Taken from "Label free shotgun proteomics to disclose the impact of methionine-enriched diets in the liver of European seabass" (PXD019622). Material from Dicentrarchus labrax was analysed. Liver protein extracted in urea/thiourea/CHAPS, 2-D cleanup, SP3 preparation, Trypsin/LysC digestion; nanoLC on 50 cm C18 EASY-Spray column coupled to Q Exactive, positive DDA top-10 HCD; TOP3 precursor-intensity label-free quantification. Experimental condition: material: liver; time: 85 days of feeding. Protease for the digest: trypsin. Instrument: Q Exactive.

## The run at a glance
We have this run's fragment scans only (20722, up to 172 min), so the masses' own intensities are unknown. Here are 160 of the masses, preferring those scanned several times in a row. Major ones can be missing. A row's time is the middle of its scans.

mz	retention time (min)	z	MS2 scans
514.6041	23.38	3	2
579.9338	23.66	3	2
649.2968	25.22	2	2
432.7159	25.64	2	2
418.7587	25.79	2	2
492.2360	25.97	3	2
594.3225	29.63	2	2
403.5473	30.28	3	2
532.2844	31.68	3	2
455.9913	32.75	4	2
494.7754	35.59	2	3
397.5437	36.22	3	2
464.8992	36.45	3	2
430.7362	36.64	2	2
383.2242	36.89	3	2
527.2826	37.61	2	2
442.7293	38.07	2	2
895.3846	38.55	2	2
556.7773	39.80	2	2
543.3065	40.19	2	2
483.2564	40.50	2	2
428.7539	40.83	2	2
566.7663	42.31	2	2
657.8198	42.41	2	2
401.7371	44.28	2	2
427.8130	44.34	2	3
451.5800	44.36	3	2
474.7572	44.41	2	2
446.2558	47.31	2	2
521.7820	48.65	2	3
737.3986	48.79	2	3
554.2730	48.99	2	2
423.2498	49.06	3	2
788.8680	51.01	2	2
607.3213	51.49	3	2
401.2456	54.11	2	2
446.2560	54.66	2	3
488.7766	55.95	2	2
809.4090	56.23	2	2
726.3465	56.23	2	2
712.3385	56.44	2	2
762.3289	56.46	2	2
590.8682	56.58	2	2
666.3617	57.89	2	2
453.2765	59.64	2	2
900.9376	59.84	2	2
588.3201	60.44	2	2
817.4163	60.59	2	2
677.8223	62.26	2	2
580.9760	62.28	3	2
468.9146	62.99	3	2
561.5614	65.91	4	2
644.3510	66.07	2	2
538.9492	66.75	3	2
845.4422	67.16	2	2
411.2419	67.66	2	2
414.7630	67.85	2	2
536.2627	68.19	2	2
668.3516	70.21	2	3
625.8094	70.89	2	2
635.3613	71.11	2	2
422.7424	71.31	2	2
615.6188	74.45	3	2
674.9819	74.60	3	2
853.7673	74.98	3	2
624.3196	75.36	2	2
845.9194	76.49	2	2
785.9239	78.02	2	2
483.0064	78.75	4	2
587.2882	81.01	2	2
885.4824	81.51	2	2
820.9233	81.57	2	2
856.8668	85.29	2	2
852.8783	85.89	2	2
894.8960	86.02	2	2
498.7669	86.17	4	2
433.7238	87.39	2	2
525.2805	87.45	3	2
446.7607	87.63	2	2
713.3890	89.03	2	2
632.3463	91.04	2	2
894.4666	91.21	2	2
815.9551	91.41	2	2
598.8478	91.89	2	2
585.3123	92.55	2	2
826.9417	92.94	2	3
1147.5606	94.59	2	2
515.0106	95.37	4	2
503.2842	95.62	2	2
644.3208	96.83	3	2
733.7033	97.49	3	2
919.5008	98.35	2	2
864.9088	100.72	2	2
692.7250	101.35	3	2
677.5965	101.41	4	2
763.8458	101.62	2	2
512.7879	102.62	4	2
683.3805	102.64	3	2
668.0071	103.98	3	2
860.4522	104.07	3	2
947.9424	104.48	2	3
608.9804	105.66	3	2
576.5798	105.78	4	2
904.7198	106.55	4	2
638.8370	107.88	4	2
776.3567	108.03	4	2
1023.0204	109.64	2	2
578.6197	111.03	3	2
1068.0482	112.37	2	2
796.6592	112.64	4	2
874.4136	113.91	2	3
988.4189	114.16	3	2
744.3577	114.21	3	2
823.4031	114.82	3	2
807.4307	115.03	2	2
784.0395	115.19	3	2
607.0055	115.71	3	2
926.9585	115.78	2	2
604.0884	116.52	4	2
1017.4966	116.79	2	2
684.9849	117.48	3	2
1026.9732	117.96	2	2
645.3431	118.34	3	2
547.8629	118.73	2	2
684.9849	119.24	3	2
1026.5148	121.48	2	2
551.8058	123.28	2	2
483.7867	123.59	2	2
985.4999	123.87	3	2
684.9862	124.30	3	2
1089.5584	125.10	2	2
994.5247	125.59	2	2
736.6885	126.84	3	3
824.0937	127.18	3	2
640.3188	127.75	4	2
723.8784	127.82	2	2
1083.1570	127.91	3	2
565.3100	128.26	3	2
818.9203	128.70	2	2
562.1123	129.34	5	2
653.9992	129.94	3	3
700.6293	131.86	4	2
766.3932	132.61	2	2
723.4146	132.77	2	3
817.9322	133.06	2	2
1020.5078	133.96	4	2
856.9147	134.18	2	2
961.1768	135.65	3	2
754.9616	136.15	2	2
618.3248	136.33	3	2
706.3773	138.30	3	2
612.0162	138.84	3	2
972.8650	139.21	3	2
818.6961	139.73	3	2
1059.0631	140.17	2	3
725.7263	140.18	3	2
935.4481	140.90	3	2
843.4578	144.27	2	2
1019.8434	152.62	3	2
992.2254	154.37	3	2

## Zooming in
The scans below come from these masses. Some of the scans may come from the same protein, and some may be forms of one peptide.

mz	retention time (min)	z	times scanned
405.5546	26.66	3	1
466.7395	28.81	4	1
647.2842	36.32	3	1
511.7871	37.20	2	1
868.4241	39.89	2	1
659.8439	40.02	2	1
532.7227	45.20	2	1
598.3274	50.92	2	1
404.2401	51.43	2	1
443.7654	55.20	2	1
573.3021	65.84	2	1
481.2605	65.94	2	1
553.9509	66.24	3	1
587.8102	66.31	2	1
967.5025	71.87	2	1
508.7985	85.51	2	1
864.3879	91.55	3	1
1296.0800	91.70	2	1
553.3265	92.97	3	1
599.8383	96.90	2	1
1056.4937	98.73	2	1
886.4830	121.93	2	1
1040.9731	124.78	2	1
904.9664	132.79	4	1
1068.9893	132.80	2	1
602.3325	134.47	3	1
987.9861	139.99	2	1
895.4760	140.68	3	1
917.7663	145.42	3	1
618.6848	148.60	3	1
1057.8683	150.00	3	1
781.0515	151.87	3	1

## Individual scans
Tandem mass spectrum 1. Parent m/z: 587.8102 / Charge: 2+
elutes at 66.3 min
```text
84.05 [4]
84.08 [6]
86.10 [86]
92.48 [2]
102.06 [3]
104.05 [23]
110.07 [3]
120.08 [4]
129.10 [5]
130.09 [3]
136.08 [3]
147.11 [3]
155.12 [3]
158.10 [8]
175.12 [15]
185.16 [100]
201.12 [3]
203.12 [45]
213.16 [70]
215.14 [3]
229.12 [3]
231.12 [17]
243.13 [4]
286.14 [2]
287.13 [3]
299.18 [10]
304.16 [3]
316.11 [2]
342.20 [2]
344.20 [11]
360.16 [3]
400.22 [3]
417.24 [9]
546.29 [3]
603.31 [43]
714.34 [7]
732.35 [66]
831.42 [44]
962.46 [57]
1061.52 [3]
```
Assigned peaks: 175.12: y1 +R, 304.16: y2 +E, 417.24: y3 +L, 546.29: y4 +E, 603.31: y5 +G, 732.35: y6 +E, 831.42: y7 +V, 962.46: y8 +M, 1061.52: y9 +V, 213.16: b2 +LV, 344.20: b3 +M, 287.13: y2-NH3, 400.22: y3-NH3, 714.34: y6-H2O, 185.16: a2, 201.12: internal VE-CO, 203.12: internal VM-CO, 215.14: internal EL-CO, 229.12: internal VE, 231.12: internal VM, 243.13: internal EL, 286.14: internal VEG, 316.11: internal EGE, 360.16: internal MVE, 84.05: imm. E-H2O, 86.10: imm. L/I, 102.06: imm. E, 104.05: imm. M
ID: LVMVEGELER
ID confidence: 99%

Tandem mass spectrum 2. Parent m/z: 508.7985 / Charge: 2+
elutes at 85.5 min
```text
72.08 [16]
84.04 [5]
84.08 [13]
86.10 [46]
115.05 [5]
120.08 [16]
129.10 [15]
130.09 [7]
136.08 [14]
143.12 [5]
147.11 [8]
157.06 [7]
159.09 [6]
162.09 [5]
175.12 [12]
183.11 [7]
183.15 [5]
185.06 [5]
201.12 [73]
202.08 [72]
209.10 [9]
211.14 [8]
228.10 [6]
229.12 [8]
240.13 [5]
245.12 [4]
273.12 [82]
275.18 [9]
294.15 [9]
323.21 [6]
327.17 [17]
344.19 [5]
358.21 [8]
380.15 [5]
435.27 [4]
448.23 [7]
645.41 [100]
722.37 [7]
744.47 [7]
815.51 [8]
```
Assigned peaks: 175.12: y1 +R, 435.27: y3 +FL, 645.41: y5 +PL, 323.21: y5^2+, 744.47: y6 +V, 815.51: y7 +A, 202.08: b2 +SN, 273.12: b3 +A, 185.06: b2-NH3, 245.12: a3, 183.15: internal PL-CO, 211.14: internal PL, 358.21: internal PLF, 72.08: imm. V, 86.10: imm. L/I, 120.08: imm. F
ID: SNAVPLFLR
ID confidence: 99%

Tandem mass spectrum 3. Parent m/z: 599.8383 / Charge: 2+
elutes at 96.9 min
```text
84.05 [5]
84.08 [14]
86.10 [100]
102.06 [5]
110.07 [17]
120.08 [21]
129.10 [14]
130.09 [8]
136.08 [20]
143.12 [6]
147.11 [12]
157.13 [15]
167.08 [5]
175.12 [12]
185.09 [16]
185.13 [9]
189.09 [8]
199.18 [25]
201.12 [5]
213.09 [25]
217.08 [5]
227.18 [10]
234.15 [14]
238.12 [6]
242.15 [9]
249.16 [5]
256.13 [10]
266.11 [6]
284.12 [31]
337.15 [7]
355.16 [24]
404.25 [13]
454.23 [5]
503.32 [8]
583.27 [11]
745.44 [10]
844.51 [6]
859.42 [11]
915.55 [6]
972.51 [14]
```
Assigned peaks: 147.11: y1 +K, 503.32: y4 +IKD, 745.44: y6 +EL, 844.51: y7 +V, 355.16: b3 +[-17.0265]-QKD, 454.23: b4 +V, 583.27: b5 +E, 129.10: y1-H2O, 130.09: y1-NH3, 337.15: b3-H2O, 84.05: a1, 84.08: imm. K-NH3, 86.10: imm. L/I, 102.06: imm. E
ID: [-17.0265]-QKDVELIKDK
ID confidence: 50%
Runners-up: [-17.0265]-QKVDELIKDK (prob. 25%); something else (prob. 25%)
The order of two neighbouring residues is in doubt.

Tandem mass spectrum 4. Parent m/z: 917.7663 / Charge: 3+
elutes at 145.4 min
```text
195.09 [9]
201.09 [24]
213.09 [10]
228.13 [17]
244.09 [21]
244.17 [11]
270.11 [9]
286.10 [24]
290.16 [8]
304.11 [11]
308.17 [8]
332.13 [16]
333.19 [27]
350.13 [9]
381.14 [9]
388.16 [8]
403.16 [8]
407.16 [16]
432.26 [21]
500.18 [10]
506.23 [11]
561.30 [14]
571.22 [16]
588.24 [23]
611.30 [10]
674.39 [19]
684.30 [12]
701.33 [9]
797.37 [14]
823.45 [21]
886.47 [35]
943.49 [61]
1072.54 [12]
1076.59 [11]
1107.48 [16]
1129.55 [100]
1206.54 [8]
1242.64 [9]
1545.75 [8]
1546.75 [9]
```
Assigned peaks: 333.19: y2 +WK, 432.26: y3 +V, 561.30: y4 +E, 674.39: y5 +L, 886.47: y7 +PD, 943.49: y8 +G, 1072.54: y9 +E, 1129.55: y10 +G, 1242.64: y11 +I, 1545.75: y14 +SDT, 201.09: b2 +AE, 332.13: b3 +M, 403.16: b4 +A, 588.24: b6 +NA, 701.33: b7 +I, 1107.48: b10 +DQY, 1206.54: b11 +V, 500.18: b5-NH3, 571.22: b6-NH3, 684.30: b7-NH3, 213.09: internal PD, 244.09: internal DQ, 270.11: internal GPD, 286.10: internal SDT-H2O, 304.11: internal SDT, 388.16: internal MANA, 407.16: internal DQY, 506.23: internal DQYV, 1546.75: y14 isotope
ID: AEMANAIDQYVSDTIGEGPDLEVWK
ID confidence: 99%

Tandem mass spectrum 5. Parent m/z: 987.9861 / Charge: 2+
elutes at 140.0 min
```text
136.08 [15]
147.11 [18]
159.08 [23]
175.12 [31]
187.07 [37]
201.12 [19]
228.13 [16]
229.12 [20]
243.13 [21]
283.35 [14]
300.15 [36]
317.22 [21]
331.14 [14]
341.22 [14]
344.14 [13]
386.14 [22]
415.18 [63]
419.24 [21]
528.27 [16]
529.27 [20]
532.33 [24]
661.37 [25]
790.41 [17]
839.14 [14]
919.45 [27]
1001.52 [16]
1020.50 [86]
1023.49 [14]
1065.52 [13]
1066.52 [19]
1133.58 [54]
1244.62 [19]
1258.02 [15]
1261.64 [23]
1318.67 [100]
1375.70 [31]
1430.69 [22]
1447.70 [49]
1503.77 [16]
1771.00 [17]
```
Assigned peaks: 175.12: y1 +R, 419.24: y3 +MI, 532.33: y4 +I, 661.37: y5 +E, 790.41: y6 +E, 919.45: y7 +E, 1020.50: y8 +T, 1133.58: y9 +L, 1261.64: y10 +Q, 1318.67: y11 +G, 1447.70: y12 +E, 187.07: b2 +DA, 300.15: b3 +L, 415.18: b4 +D, 528.27: b5 +L, 1244.62: y10-NH3, 1430.69: y12-NH3, 159.08: a2, 201.12: internal LD-CO, 229.12: internal LD, 243.13: internal LE
ID: DALDLEGQLTEEEIMIR
ID confidence: 99%

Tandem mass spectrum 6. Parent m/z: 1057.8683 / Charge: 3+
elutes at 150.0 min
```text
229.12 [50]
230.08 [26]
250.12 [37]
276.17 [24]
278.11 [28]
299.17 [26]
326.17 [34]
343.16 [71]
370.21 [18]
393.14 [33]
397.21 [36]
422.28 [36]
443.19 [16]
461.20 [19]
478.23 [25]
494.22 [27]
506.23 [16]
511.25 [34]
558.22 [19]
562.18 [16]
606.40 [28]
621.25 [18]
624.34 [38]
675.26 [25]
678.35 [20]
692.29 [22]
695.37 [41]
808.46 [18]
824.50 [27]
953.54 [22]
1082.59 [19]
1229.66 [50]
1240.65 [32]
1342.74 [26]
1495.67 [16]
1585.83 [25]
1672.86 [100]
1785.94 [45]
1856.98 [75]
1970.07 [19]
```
Assigned peaks: 422.28: y3 +FKK, 606.40: y5 +AI, 824.50: y7 +AF, 953.54: y8 +E, 1082.59: y9 +E, 1229.66: y10 +F, 1342.74: y11 +L, 1585.83: y13 +NE, 1672.86: y14 +S, 1785.94: y15 +I, 1856.98: y16 +A, 1970.07: y17 +I, 1240.65: y22^2+, 229.12: b2 +LD, 343.16: b3 +N, 506.23: b4 +Y, 621.25: b5 +D, 692.29: b6 +A, 675.26: b6-NH3, 478.23: a4, 230.08: internal DN, 250.12: internal NY-CO, 276.17: internal FK, 278.11: internal NY, 299.17: internal IAN, 326.17: internal PDI, 370.21: internal ANIA, 393.14: internal DNY, 397.21: internal APDI, 511.25: internal PDIAN, 624.34: internal PDIANI
ID: LDNYDAPDIANIAISNELFEEAFAIFKK
ID confidence: 99%

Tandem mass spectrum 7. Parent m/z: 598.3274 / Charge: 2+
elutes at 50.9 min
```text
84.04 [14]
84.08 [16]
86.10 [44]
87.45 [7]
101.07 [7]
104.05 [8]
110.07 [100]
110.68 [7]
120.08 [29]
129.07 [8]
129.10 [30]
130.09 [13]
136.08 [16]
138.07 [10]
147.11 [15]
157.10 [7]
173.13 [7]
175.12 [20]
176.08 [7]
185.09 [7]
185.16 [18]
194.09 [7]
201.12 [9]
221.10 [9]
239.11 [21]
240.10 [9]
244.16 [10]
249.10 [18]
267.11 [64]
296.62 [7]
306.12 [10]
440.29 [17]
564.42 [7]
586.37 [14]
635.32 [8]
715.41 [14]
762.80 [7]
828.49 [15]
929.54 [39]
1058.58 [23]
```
Assigned peaks: 175.12: y1 +R, 586.37: y5, 715.41: y6 +E, 828.49: y7 +L, 929.54: y8 +T, 1058.58: y9 +E, 267.11: b2 +HE, 249.10: b2-H2O, 239.11: a2, 84.04: imm. E-H2O, 86.10: imm. L/I, 110.07: imm. H
ID: HETLEAIINR
ID confidence: 99%

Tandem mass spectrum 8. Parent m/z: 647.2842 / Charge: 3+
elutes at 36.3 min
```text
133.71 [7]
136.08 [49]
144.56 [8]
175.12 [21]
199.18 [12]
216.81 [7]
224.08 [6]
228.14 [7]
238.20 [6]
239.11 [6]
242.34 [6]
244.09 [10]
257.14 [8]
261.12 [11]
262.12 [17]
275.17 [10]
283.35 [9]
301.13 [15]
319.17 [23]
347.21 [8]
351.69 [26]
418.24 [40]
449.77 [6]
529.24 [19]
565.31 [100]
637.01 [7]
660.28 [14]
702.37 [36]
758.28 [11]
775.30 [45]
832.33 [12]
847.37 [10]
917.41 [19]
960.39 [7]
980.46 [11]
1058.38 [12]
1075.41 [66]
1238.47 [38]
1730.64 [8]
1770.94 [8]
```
Assigned peaks: 175.12: y1 +R, 319.17: y3 +GS, 418.24: y4 +V, 565.31: y5 +F, 702.37: y6 +H, 351.69: y6^2+, 980.46: y8 +DY, 529.24: b4, 660.28: b5 +M, 775.30: b6 +D, 832.33: b7 +G, 960.39: b8 +Q, 1075.41: b9 +D, 1238.47: b10 +Y, 758.28: b6-NH3, 1058.38: b9-NH3, 244.09: internal EN, 301.13: internal YH, 136.08: imm. Y
ID: RENEMDGQDYHFVGSR
ID confidence: 99%

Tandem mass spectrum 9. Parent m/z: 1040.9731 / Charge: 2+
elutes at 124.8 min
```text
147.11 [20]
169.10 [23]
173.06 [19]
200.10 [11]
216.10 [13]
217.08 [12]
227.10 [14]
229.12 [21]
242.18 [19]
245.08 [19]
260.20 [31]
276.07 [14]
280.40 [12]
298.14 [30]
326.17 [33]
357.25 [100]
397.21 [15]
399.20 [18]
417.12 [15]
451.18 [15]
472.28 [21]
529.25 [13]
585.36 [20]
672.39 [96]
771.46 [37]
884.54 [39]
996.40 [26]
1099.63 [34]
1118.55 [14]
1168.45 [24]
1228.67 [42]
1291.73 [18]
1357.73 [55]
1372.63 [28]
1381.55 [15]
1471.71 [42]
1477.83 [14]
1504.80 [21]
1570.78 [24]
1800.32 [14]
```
Assigned peaks: 147.11: y1 +K, 260.20: y2 +I, 357.25: y3 +P, 472.28: y4 +D, 585.36: y5 +L, 672.39: y6 +S, 771.46: y7 +V, 884.54: y8 +L, 1099.63: y10 +SQ, 1228.67: y11 +E, 1357.73: y12 +E, 1504.80: y13 +F, 173.06: b2 +GD, 417.12: b4 +ED, 242.18: y2-H2O, 216.10: internal SQ, 217.08: internal ES, 229.12: internal LD, 245.08: internal DE, 276.07: internal DC[+57.0215], 326.17: internal LDP
ID: GDEDC[+57.0215]FEESQLVSLDPIK
ID confidence: 99%
Further peaks fit a co-eluting peptide: GAQAAIVVYDITNEESFVR (2+, m/z 1041.52): 399.20: b5, 1372.63: y11, 1471.71: y12, 1570.78: y13

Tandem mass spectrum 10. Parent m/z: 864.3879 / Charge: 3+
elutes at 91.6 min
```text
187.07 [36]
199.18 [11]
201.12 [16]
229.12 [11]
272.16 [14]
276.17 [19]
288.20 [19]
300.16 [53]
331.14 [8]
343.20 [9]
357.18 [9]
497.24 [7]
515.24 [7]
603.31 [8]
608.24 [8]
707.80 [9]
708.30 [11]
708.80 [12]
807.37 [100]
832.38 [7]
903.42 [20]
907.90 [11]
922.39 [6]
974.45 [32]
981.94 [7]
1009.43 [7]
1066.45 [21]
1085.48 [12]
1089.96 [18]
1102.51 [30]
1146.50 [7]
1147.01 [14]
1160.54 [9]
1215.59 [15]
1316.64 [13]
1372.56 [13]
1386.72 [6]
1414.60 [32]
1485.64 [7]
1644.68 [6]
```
Assigned peaks: 276.17: y2 +TR, 807.37: y7, 922.39: y8 +D, 1009.43: y9 +S, 1066.45: y10 +G, 1414.60: y13 +PNH, 707.80: y13^2+, 1644.68: y15 +TE, 907.90: y17^2+ +GL, 1089.96: y20^2+ +GC[+57.0215]F, 1146.50: y21^2+ +L, 187.07: b2 +GE, 300.16: b3 +I, 272.16: a3, 331.14: internal LGC[+57.0215], 608.24: internal PNHGSD, 708.30: y13^2+ isotope, 708.80: y13^2+ 2nd isotope, 1147.01: y21^2+ isotope
ID: GEILGC[+57.0215]FGLTEPNHGSDPSSMETR
ID confidence: 90%

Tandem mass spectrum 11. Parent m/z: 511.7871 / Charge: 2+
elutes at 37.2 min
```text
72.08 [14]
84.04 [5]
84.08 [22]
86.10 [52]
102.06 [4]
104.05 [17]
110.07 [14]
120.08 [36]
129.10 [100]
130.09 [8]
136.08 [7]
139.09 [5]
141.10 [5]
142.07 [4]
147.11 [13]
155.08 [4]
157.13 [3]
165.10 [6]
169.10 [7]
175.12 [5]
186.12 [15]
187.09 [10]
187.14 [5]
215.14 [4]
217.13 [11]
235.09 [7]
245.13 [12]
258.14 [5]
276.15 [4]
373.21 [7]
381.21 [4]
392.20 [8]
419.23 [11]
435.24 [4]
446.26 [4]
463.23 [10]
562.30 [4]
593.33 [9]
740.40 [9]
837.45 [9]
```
Assigned peaks: 147.11: y1 +K, 276.15: y2 +E, 446.26: y4 +AV, 593.33: y5 +F, 740.40: y6 +F, 837.45: y7 +P, 419.23: y7^2+, 186.12: b2 +GK, 129.10: y1-H2O, 130.09: y1-NH3, 258.14: y2-H2O, 169.10: b2-NH3, 392.20: internal PFF, 463.23: internal PFFA, 562.30: internal PFFAV, 72.08: imm. V, 84.04: imm. E-H2O, 84.08: imm. K-NH3, 102.06: imm. E, 120.08: imm. F
ID: GKPFFAVEK
ID confidence: 99%

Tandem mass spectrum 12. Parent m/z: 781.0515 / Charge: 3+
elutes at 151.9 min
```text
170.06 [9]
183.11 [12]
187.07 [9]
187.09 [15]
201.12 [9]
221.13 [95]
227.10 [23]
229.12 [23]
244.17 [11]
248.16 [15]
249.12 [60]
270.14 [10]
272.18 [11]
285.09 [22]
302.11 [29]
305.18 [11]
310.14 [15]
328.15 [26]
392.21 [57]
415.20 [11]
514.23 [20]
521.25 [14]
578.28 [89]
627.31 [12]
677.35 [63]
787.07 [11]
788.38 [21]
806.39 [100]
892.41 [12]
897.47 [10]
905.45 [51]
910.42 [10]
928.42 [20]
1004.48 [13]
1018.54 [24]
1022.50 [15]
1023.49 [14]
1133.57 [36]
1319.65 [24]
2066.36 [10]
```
Assigned peaks: 248.16: y2 +TK, 305.18: y3 +G, 392.21: y4 +S, 521.25: y5 +E, 578.28: y6 +G, 677.35: y7 +V, 806.39: y8 +E, 905.45: y9 +V, 1018.54: y10 +L, 1133.57: y11 +D, 1319.65: y12 +W, 249.12: b2 +TF, 1022.50: b8, 788.38: y8-H2O, 1004.48: b8-H2O, 221.13: a2, 187.07: internal GE, 201.12: internal DL-CO, 227.10: internal PE, 229.12: internal DL, 302.11: internal WD, 310.14: internal PET-H2O, 328.15: internal PET, 415.20: internal IWD, 514.23: internal PETW, 627.31: internal PETWI
ID: TFFPETWIWDLVEVGESGTK
ID confidence: 99%

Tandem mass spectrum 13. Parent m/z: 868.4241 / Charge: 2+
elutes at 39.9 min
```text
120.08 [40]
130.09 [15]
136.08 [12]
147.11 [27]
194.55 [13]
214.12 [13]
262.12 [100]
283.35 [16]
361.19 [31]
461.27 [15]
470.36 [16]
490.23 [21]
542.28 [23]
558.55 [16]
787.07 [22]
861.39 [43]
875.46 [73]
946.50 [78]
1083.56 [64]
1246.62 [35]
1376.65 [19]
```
Assigned peaks: 147.11: y1 +K, 461.27: y4 +NSI, 875.46: y9, 946.50: y10 +A, 1083.56: y11 +H, 542.28: y11^2+, 1246.62: y12 +Y, 262.12: b2 +FN, 361.19: b3 +V, 490.23: b4 +E, 861.39: b7 +YHA, 130.09: y1-NH3, 214.12: internal NV, 120.08: imm. F, 136.08: imm. Y
ID: FNVEYHAGGATQNSIK
ID confidence: 99%

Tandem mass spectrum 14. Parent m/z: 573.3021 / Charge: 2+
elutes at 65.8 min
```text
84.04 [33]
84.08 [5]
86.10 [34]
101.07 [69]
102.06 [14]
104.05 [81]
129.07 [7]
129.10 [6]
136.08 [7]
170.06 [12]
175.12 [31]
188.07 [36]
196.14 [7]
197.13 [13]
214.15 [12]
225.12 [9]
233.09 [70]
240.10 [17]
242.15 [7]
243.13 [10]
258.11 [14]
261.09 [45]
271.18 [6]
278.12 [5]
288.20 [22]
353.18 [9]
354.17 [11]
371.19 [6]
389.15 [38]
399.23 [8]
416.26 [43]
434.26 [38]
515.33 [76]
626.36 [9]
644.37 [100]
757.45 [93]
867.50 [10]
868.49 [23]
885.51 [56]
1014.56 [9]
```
Assigned peaks: 175.12: y1 +R, 288.20: y2 +L, 416.26: y3 +Q, 515.33: y4 +V, 644.37: y5 +E, 757.45: y6 +L, 885.51: y7 +Q, 1014.56: y8 +E, 261.09: b2 +ME, 389.15: b3 +Q, 271.18: y2-NH3, 399.23: y3-NH3, 626.36: y5-H2O, 867.50: y7-H2O, 868.49: y7-NH3, 434.26: y7-H2O^2+, 233.09: a2, 214.15: internal QL-CO, 225.12: internal LE-H2O, 240.10: internal EQ-H2O, 242.15: internal QL, 243.13: internal LE, 258.11: internal EQ, 353.18: internal EQL-H2O, 371.19: internal EQL, 84.04: imm. E-H2O, 86.10: imm. L/I, 101.07: imm. Q, 102.06: imm. E, 104.05: imm. M
ID: MEQLEVQLR
ID confidence: 99%

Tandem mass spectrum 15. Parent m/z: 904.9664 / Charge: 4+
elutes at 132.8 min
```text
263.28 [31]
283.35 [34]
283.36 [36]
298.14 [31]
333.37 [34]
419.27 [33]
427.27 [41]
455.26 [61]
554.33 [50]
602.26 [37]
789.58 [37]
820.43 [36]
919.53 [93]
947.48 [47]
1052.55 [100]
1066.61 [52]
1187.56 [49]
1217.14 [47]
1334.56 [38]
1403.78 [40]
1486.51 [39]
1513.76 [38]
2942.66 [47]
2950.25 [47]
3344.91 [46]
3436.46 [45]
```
Assigned peaks: 919.53: y8, 1066.61: y9 +F, 1403.78: y12 +LSH, 1052.55: y18^2+, 455.26: b5, 554.33: b6 +V, 1513.76: b15, 427.27: a5
ID: AVGNIVTGTDEQTQVVLNC[+57.0215]DVLSHFPNLLTHPK
ID confidence: 60%
Runners-up: something else (prob. 40%)

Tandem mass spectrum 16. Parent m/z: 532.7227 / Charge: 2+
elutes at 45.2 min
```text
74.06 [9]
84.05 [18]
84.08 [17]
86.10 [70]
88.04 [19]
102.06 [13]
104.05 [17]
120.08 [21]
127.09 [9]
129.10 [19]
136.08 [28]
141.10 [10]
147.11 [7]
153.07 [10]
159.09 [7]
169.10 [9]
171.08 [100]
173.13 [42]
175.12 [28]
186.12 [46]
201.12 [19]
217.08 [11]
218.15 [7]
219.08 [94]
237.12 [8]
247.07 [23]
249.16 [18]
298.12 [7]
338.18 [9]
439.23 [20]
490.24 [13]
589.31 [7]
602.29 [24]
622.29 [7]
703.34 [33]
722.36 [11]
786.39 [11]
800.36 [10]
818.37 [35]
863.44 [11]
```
Assigned peaks: 175.12: y1 +R, 338.18: y2 +Y, 439.23: y3 +T, 602.29: y4 +Y, 703.34: y5 +T, 818.37: y6 +D, 247.07: b2 +DM, 800.36: y6-H2O, 88.04: a1, 219.08: a2, 74.06: imm. T, 104.05: imm. M, 136.08: imm. Y
ID: DMDTYTYR
ID confidence: 99%

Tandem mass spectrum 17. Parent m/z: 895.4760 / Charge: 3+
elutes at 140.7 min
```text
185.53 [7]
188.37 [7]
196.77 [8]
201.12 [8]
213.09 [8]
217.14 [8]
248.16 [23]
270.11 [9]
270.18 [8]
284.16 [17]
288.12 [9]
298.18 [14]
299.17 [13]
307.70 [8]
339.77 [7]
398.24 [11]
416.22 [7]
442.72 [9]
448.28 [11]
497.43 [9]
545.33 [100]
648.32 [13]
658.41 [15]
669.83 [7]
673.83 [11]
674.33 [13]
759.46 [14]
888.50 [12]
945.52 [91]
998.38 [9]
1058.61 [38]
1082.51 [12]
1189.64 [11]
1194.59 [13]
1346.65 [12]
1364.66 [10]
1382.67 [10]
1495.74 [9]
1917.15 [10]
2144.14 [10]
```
Assigned peaks: 248.16: y2 +TK, 448.28: y4 +SI, 545.33: y5 +P, 658.41: y6 +L, 759.46: y7 +T, 888.50: y8 +E, 945.52: y9 +G, 1058.61: y10 +L, 1189.64: y11 +M, 299.17: b3 +GLQ, 398.24: b4 +V, 1194.59: b11, 648.32: b12^2+ +T, 1382.67: b13 +S, 1495.74: b14 +L, 1364.66: b13-H2O, 201.12: internal SI, 270.11: internal GET-H2O, 288.12: internal GET, 298.18: internal LPS
ID: GLQVVEHAC[+57.0215]SITSLMLGETLPSITK
ID confidence: 99%

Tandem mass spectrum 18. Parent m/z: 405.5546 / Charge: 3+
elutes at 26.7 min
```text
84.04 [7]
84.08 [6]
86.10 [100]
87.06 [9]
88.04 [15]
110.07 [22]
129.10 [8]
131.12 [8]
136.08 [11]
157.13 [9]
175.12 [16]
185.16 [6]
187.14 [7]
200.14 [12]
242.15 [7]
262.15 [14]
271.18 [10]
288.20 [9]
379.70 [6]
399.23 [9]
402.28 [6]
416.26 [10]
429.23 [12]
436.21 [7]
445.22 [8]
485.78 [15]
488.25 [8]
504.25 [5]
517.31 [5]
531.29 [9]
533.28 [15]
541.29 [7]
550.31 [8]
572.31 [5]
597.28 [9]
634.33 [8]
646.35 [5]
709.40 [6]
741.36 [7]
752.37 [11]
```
Assigned peaks: 175.12: y1 +R, 288.20: y2 +I, 416.26: y3 +Q, 531.29: y4 +D, 572.31: y9^2+, 271.18: y2-NH3, 399.23: y3-NH3, 157.13: a2, 84.04: imm. E-H2O, 86.10: imm. L/I, 88.04: imm. D
ID: ALREVDDQIR
ID confidence: 99%

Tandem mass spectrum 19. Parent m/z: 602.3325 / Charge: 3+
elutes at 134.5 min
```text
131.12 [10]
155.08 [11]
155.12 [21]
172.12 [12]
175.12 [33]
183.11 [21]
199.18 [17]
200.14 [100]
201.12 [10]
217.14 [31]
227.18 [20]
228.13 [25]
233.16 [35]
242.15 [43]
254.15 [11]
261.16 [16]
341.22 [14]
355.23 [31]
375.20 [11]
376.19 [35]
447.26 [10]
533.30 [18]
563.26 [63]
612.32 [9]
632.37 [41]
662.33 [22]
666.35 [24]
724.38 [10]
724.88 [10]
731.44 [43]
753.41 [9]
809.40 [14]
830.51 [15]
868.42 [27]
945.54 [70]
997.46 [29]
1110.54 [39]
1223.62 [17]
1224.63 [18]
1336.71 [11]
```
Assigned peaks: 175.12: y1 +R, 375.20: y3 +AE, 666.35: y5 +KY, 868.42: y7 +SD, 997.46: y8 +E, 1110.54: y9 +L, 1223.62: y10 +L, 612.32: y10^2+, 1336.71: y11 +L, 228.13: b2 +NL, 341.22: b3 +L, 724.38: y12-NH3^2+, 200.14: a2, 355.23: internal LLQ, 724.88: y12-NH3^2+ isotope, 1224.63: y10 isotope
ID: NLLQLLLESDKYAER
ID confidence: 99%

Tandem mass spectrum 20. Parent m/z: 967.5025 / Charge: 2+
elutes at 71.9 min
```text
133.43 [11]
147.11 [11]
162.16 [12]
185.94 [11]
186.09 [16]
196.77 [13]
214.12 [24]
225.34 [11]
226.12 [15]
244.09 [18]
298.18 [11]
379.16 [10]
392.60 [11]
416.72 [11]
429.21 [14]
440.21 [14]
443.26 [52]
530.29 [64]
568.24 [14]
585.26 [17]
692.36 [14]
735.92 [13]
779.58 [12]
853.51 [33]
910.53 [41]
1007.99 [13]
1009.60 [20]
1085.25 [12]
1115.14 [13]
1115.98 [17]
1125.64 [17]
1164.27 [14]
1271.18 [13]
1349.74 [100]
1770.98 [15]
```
Assigned peaks: 147.11: y1 +K, 443.26: y4 +PQA, 530.29: y5 +S, 853.51: y8 +PLI, 910.53: y9 +G, 1009.60: y10 +V, 1349.74: y14, 214.12: b2 +VN, 585.26: b6, 568.24: b6-NH3, 186.09: internal NA, 226.12: internal QP, 244.09: internal DQ, 298.18: internal ISP, 440.21: internal PGADV
ID: VNAGDQPGADVGPLISPQAK
ID confidence: 90%

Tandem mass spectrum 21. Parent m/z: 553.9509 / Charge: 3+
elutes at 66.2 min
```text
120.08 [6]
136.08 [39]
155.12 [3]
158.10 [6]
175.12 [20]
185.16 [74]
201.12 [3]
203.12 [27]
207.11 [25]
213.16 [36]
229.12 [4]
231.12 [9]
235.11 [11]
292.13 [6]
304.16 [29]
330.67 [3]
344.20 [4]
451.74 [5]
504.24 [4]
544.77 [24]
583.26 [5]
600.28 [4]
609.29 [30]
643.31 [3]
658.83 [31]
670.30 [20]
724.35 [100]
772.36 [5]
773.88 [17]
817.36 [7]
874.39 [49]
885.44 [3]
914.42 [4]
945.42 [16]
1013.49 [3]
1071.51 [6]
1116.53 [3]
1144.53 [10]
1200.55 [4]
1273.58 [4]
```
Against scan 1, the neutral mass is about 485.23 Da heavier. The peaks in common include scan 1's b2, b3, y1 and y2.
Assigned peaks: 175.12: y1 +R, 304.16: y2 +E, 504.24: y4 +AE, 330.67: y5^2+ +R, 451.74: y7^2+ +LE, 544.77: y9^2+ +GE, 609.29: y10^2+ +E, 658.83: y11^2+ +V, 724.35: y12^2+ +M, 773.88: y13^2+ +V, 213.16: b2 +LV, 344.20: b3 +M, 643.31: y5-NH3, 772.36: y6-NH3, 885.44: y7-NH3, 1071.51: y9-NH3, 1200.55: y10-NH3, 600.28: y10-H2O^2+, 185.16: a2, 201.12: internal VE-CO, 203.12: internal VM-CO, 229.12: internal VE, 231.12: internal VM
ID: LVMVEGELERAEER
ID confidence: 99%
Further peaks fit a co-eluting peptide: YAGFSTC[+57.0215]FR (2+, m/z 554.75): 235.11: b2, 292.13: b3, 583.26: y4, 670.30: y5, 817.36: y6, 874.39: y7, 945.42: y8

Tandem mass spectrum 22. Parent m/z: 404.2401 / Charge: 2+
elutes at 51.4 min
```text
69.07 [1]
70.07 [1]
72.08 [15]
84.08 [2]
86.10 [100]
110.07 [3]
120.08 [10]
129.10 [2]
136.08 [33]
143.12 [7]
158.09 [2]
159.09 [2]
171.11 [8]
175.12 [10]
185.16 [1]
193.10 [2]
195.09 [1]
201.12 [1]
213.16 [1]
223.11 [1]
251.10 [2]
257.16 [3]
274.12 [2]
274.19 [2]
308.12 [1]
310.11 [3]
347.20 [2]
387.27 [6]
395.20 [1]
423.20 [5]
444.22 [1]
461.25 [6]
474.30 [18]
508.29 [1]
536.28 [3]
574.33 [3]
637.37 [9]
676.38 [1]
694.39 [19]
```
Assigned peaks: 175.12: y1 +R, 274.19: y2 +V, 387.27: y3 +L, 474.30: y4 +S, 637.37: y5 +Y, 694.39: y6 +G, 171.11: b2 +LG, 158.09: y1-NH3, 257.16: y2-NH3, 676.38: y6-H2O, 143.12: a2, 185.16: internal LV-CO, 201.12: internal SL, 213.16: internal LV, 223.11: internal YS-CO, 251.10: internal YS, 308.12: internal GYS, 72.08: imm. V, 86.10: imm. L/I, 136.08: imm. Y
ID: LGYSLVR
ID confidence: 99%

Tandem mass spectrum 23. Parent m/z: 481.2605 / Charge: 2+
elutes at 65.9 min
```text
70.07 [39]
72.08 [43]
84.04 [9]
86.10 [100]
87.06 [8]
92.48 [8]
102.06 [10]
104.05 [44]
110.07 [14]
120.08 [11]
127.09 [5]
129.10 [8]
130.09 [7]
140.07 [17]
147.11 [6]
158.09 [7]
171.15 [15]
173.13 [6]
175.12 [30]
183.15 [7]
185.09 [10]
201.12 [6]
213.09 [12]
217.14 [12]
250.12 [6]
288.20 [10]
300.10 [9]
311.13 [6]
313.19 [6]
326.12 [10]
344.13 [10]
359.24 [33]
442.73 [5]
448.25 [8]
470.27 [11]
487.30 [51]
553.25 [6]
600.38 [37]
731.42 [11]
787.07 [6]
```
Assigned peaks: 175.12: y1 +R, 288.20: y2 +L, 359.24: y3 +A, 487.30: y4 +Q, 600.38: y5 +L, 731.42: y6 +M, 158.09: y1-NH3, 470.27: y4-NH3, 213.09: b2-H2O, 344.13: b3-H2O, 102.06: a1, 313.19: internal LQA, 84.04: imm. E-H2O, 86.10: imm. L/I, 104.05: imm. M
ID: ETMLQALR
ID confidence: 99%

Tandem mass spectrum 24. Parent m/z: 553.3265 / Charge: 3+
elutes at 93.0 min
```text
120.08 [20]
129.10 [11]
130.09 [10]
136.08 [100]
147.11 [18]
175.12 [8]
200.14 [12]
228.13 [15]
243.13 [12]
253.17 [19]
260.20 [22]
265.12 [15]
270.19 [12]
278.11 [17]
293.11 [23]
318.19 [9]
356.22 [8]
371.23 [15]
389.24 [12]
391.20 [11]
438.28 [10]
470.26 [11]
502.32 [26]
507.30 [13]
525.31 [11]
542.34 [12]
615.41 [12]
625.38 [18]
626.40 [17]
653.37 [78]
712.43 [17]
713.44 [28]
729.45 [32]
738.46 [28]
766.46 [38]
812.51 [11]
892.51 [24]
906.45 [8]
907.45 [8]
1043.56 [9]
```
Assigned peaks: 147.11: y1 +K, 260.20: y2 +I, 389.24: y3 +E, 502.32: y4 +I, 615.41: y5 +I, 729.45: y6 +N, 892.51: y7 +Y, 270.19: b2 +LR, 438.28: b4 +PA, 525.31: b5 +S, 653.37: b6 +Q, 766.46: b7 +L, 1043.56: b9 +YN, 129.10: y1-H2O, 130.09: y1-NH3, 371.23: y3-H2O, 253.17: b2-NH3, 175.12: b3-H2O^2+, 507.30: b5-H2O, 318.19: b6-H2O^2+, 625.38: a6, 738.46: a7, 200.14: internal NI-CO, 228.13: internal NI, 243.13: internal IE, 278.11: internal YN, 356.22: internal IIE, 391.20: internal LYN, 470.26: internal NIIE, 136.08: imm. Y
ID: LRPASQLYNIIEIK
ID confidence: 99%

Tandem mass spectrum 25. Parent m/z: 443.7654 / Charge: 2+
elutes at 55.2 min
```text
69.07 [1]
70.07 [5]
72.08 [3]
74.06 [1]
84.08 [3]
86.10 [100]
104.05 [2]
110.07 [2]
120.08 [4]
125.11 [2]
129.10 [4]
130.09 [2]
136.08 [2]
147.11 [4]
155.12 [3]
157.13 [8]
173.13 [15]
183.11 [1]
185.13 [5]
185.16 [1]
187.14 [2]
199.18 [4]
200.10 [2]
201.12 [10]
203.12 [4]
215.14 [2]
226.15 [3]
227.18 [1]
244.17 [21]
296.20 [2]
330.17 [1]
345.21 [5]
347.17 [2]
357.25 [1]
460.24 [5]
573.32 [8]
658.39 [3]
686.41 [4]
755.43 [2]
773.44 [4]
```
Assigned peaks: 147.11: y1 +K, 244.17: y2 +P, 345.21: y3 +T, 460.24: y4 +D, 573.32: y5 +I, 686.41: y6 +I, 773.44: y7 +S, 201.12: b2 +LS, 129.10: y1-H2O, 130.09: y1-NH3, 226.15: y2-H2O, 755.43: y7-H2O, 183.11: b2-H2O, 296.20: b3-H2O, 173.13: a2, 199.18: internal II-CO, 227.18: internal II, 330.17: internal IDT, 70.07: imm. P, 74.06: imm. T, 84.08: imm. K-NH3, 86.10: imm. L/I
ID: LSIIDTPK
ID confidence: 99%

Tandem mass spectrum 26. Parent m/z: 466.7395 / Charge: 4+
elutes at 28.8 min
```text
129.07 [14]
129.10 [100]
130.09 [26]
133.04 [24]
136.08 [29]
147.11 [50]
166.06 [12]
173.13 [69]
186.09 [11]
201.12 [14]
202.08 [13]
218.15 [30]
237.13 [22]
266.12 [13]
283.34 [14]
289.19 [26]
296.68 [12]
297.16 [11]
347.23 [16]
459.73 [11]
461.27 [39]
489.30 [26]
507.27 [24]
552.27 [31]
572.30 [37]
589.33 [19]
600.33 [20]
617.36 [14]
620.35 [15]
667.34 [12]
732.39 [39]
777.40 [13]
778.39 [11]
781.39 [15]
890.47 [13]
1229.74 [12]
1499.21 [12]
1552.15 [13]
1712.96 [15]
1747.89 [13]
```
Assigned peaks: 147.11: y1 +K, 347.23: y3 +SI, 461.27: y4 +N, 589.33: y5 +Q, 781.39: b6, 459.73: b7^2+ +H, 552.27: b10^2+ +AGG, 129.10: y1-H2O, 130.09: y1-NH3, 572.30: y5-NH3, 186.09: internal AGG, 266.12: internal HAG, 136.08: imm. Y
ID: KFNVEYHAGGATQNSIK
ID confidence: 90%
Further peaks fit a co-eluting peptide: AAVHQLC[+57.0215]QSLAAK (3+, m/z 466.25): 218.15: y2, 289.19: y3, 489.30: y5, 507.27: b5, 617.36: y6, 620.35: b6, 890.47: y8

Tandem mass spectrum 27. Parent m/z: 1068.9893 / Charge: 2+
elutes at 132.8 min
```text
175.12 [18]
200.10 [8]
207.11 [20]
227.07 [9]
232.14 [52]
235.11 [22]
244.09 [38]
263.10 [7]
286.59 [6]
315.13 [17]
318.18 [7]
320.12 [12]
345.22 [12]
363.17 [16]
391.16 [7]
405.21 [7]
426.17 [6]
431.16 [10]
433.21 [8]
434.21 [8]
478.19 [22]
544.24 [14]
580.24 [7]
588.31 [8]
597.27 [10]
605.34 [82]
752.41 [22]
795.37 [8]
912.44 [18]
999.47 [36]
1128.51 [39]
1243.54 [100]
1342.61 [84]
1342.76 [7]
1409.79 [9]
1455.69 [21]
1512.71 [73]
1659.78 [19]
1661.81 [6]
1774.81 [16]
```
Assigned peaks: 175.12: y1 +R, 232.14: y2 +G, 345.22: y3 +I, 605.34: y5 +PY, 752.41: y6 +F, 912.44: y7 +C[+57.0215], 999.47: y8 +S, 1128.51: y9 +E, 1243.54: y10 +D, 1342.61: y11 +V, 1455.69: y12 +L, 1512.71: y13 +G, 1659.78: y14 +F, 1774.81: y15 +D, 235.11: b2 +YA, 363.17: b3 +Q, 478.19: b4 +D, 795.37: b7 +FGL, 588.31: y5-NH3, 207.11: a2, 200.10: internal AQ, 244.09: internal QD, 263.10: internal DF, 315.13: internal AQD, 318.18: internal FGL, 320.12: internal DFG, 391.16: internal QDF, 433.21: internal DFGL
ID: YAQDFGLVDESC[+57.0215]FPYIGR
ID confidence: 99%

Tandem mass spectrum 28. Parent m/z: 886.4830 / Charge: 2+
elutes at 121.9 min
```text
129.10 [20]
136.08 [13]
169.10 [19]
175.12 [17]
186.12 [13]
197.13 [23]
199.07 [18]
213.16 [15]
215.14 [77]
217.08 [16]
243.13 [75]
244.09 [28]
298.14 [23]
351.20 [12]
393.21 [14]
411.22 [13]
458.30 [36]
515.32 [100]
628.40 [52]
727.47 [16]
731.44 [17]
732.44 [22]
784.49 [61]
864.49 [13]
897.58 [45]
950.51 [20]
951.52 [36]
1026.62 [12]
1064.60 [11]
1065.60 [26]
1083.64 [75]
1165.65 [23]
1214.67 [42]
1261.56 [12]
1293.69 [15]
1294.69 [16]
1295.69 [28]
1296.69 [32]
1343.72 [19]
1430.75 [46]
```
Assigned peaks: 458.30: y4, 515.32: y5 +G, 628.40: y6 +L, 727.47: y7 +V, 784.49: y8 +G, 897.58: y9 +L, 1026.62: y10 +E, 1083.64: y11 +G, 1214.67: y12 +M, 1343.72: y13 +E, 1430.75: y14 +S, 243.13: b2 +EI, 129.10: y1-H2O, 411.22: b4-H2O, 215.14: a2, 199.07: internal SE-H2O, 213.16: internal IV, 217.08: internal SE
ID: EIVSEMGELGVLGPTIK
ID confidence: 99%

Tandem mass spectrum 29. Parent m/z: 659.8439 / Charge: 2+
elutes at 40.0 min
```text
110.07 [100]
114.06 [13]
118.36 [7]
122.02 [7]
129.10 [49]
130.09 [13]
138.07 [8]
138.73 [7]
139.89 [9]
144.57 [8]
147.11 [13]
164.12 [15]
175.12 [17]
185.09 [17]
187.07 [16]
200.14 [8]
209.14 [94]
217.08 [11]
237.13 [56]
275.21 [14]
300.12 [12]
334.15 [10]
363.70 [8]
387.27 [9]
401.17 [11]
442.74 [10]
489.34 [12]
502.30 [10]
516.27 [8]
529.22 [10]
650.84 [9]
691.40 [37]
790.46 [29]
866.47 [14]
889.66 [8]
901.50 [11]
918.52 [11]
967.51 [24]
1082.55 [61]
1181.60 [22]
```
Assigned peaks: 147.11: y1 +K, 275.21: y2 +K, 489.34: y4 +TL, 691.40: y6 +SD, 790.46: y7 +V, 918.52: y8 +Q, 114.06: b1 +[+42.0106]-A, 185.09: b2 +A, 300.12: b3 +D, 401.17: b4 +T, 529.22: b5 +Q, 129.10: y1-H2O, 130.09: y1-NH3, 901.50: y8-NH3, 650.84: p-H2O^2+
ID: [+42.0106]-AADTQVSDTLKK
ID confidence: 99%

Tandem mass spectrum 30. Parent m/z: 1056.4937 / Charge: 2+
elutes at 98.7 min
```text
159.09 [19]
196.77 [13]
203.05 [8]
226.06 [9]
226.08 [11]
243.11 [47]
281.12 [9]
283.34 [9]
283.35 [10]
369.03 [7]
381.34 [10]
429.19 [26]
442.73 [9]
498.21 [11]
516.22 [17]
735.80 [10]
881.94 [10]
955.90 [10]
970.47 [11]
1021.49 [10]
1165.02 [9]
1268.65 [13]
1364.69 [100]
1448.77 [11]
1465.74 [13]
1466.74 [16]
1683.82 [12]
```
Assigned peaks: 970.47: y8, 1364.69: y12, 1465.74: y13 +T, 1683.82: y15 +SM, 243.11: b2 +NQ, 429.19: b3 +W, 516.22: b4 +S, 226.08: b2-NH3, 498.21: b4-H2O, 159.09: imm. W, 1466.74: y13 isotope
ID: NQWSMTPPTVNAYYNPTK
ID confidence: 90%

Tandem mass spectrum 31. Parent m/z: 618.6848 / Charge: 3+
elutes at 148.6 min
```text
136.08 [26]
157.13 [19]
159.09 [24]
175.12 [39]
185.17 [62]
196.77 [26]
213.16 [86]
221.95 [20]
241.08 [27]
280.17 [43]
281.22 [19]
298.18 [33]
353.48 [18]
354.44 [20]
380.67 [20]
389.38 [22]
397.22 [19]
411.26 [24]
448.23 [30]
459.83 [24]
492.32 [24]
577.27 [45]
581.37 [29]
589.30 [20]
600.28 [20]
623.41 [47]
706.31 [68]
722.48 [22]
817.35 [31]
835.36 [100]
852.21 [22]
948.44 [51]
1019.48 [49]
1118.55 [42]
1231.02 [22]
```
Assigned peaks: 175.12: y1 +R, 448.23: y3 +SW, 577.27: y4 +E, 706.31: y5 +E, 835.36: y6 +E, 948.44: y7 +L, 1019.48: y8 +A, 1118.55: y9 +V, 213.16: b2 +LV, 623.41: b6, 817.35: y6-H2O, 492.32: b5-H2O, 185.17: a2, 280.17: internal LPS-H2O, 298.18: internal LPS, 411.26: internal LPSL, 581.37: internal PSLLVA, 159.09: imm. W
ID: LVLPSLLVALEEESWR
ID confidence: 99%

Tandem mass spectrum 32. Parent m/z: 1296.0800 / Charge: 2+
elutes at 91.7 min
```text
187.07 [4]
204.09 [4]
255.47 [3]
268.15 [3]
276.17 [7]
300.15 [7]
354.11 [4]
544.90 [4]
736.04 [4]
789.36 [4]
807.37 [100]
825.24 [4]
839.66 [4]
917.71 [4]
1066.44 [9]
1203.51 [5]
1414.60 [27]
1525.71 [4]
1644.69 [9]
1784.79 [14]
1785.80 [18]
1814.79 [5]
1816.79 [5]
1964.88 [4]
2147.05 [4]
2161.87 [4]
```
Same neutral mass as scan 10, at another charge and at about the same time. The peaks in common include that scan's b2, b3, y2, y7, y10, y13 and y15.
Assigned peaks: 276.17: y2 +TR, 807.37: y7, 1066.44: y10 +GSD, 1203.51: y11 +H, 1414.60: y13 +PN, 1644.69: y15 +TE, 1814.79: y17 +GL, 187.07: b2 +GE, 300.15: b3 +I, 1525.71: b14, 1784.79: b17 +GSD, 789.36: y7-H2O, 2161.87: y20-NH3, 1785.80: b17 isotope
ID: GEILGC[+57.0215]FGLTEPNHGSDPSSMETR
ID confidence: 90%

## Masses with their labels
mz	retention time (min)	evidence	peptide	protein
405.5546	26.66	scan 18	ALREVDDQIR	prkcsh
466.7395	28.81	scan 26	KFNVEYHAGGATQNSIK	Adenosine kinase (A0A8C4DC40)
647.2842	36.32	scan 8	RENEMDGQDYHFVGSR	Discs, large homolog 3 (Drosophila) (A0A8C4HQ77)
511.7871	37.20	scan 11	GKPFFAVEK	lpp
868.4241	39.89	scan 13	FNVEYHAGGATQNSIK	Adenosine kinase (A0A8C4DC40)
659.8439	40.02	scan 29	[+42.0106]-AADTQVSDTLKK	gcn1
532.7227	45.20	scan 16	DMDTYTYR	Methylmalonate-semialdehyde/malonate-semialdehyde dehydrogenase [acylating], mitochondrial (A0A8C4EXU7)
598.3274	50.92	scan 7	HETLEAIINR	prkag1
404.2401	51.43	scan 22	LGYSLVR	atic
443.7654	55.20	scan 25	LSIIDTPK	Alpha-2-macroglobulin (A0A8P4G730)
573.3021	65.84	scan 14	MEQLEVQLR	Tropomyosin alpha-3 chain (A0A8P4G915)
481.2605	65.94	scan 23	ETMLQALR	gcn1
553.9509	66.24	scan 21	LVMVEGELERAEER	Tropomyosin alpha-3 chain (A0A8P4G915)
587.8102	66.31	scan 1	LVMVEGELER	Tropomyosin alpha-3 chain (A0A8P4G915)
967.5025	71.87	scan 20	VNAGDQPGADVGPLISPQAK	Methylmalonate-semialdehyde/malonate-semialdehyde dehydrogenase [acylating], mitochondrial (A0A8C4EXU7)
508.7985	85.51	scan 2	SNAVPLFLR	Importin subunit alpha (A0A8P4G1M5)
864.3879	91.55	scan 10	GEILGC[+57.0215]FGLTEPNHGSDPSSMETR	Glutaryl-CoA dehydrogenase, mitochondrial (A0A8C4NQ09)
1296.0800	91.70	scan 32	GEILGC[+57.0215]FGLTEPNHGSDPSSMETR	Glutaryl-CoA dehydrogenase, mitochondrial (A0A8C4NQ09)
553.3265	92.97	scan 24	LRPASQLYNIIEIK	Alpha-2-macroglobulin (A0A8P4G730)
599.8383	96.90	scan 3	[-17.0265]-QKDVELIKDK (uncertain)	-
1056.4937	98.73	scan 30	NQWSMTPPTVNAYYNPTK	ECE1
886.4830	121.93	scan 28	EIVSEMGELGVLGPTIK	a variant or close relative of Glutaryl-CoA dehydrogenase, mitochondrial (A0A8C4NQ09)
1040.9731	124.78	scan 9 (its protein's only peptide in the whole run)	GDEDC[+57.0215]FEESQLVSLDPIK	PNPO (rests on one peptide)
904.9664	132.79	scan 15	AVGNIVTGTDEQTQVVLNC[+57.0215]DVLSHFPNLLTHPK (uncertain)	a variant or close relative of Importin subunit alpha (A0A8P4G1M5), if the peptide is right
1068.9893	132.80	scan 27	YAQDFGLVDESC[+57.0215]FPYIGR	Dipeptidyl peptidase 1 (A0A8C4NQH2)
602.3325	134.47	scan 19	NLLQLLLESDKYAER	gcn1
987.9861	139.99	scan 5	DALDLEGQLTEEEIMIR	a variant or close relative of Glutaryl-CoA dehydrogenase, mitochondrial (A0A8C4NQ09)
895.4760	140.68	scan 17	GLQVVEHAC[+57.0215]SITSLMLGETLPSITK	Methylmalonate-semialdehyde/malonate-semialdehyde dehydrogenase [acylating], mitochondrial (A0A8C4EXU7)
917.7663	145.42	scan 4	AEMANAIDQYVSDTIGEGPDLEVWK	atic
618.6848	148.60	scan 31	LVLPSLLVALEEESWR	gcn1
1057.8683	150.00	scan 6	LDNYDAPDIANIAISNELFEEAFAIFKK	cltca
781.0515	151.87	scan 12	TFFPETWIWDLVEVGESGTK	Alpha-2-macroglobulin (A0A8P4G730)

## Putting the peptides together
- Scans 1, 14 and 21: 3 peptides of Tropomyosin alpha-3 chain (LOC127372349, A0A8P4G915). These scans cover residues 106-114 and 134-147 of its 249 residues.
- Scans 4 and 22: 2 peptides of Bifunctional purine biosynthesis protein ATIC (atic, A0A8C4HZM3). These scans cover residues 95-101 and 488-512 of its 595 residues.
- Scans 5, 10, 28 and 32: 3 peptides of Glutaryl-CoA dehydrogenase, mitochondrial (LOC127355965, A0A8C4NQ09) or of its close relatives.
- Scans 12, 24 and 25: 3 peptides of Alpha-2-macroglobulin (LOC127362165, A0A8P4G730). These scans cover residues 153-166, 358-365 and 748-767 of its 1460 residues.
- Scans 13 and 26: 2 peptides of Adenosine kinase (A0A8C4DC40). These scans cover residues 92-108 of its 382 residues.
- Scans 16, 17 and 20: 3 peptides of Methylmalonate-semialdehyde/malonate-semialdehyde dehydrogenase [acylating], mitochondrial (A0A8C4EXU7). These scans cover residues 137-169 and 341-360 of its 531 residues.
- Scans 19, 23, 29 and 31: 4 peptides of GCN1 activator of EIF2AK4 (gcn1, A0A8C4H883). These scans cover residues 2-13, 1378-1392, 1495-1510 and 2400-2407 of its 2671 residues.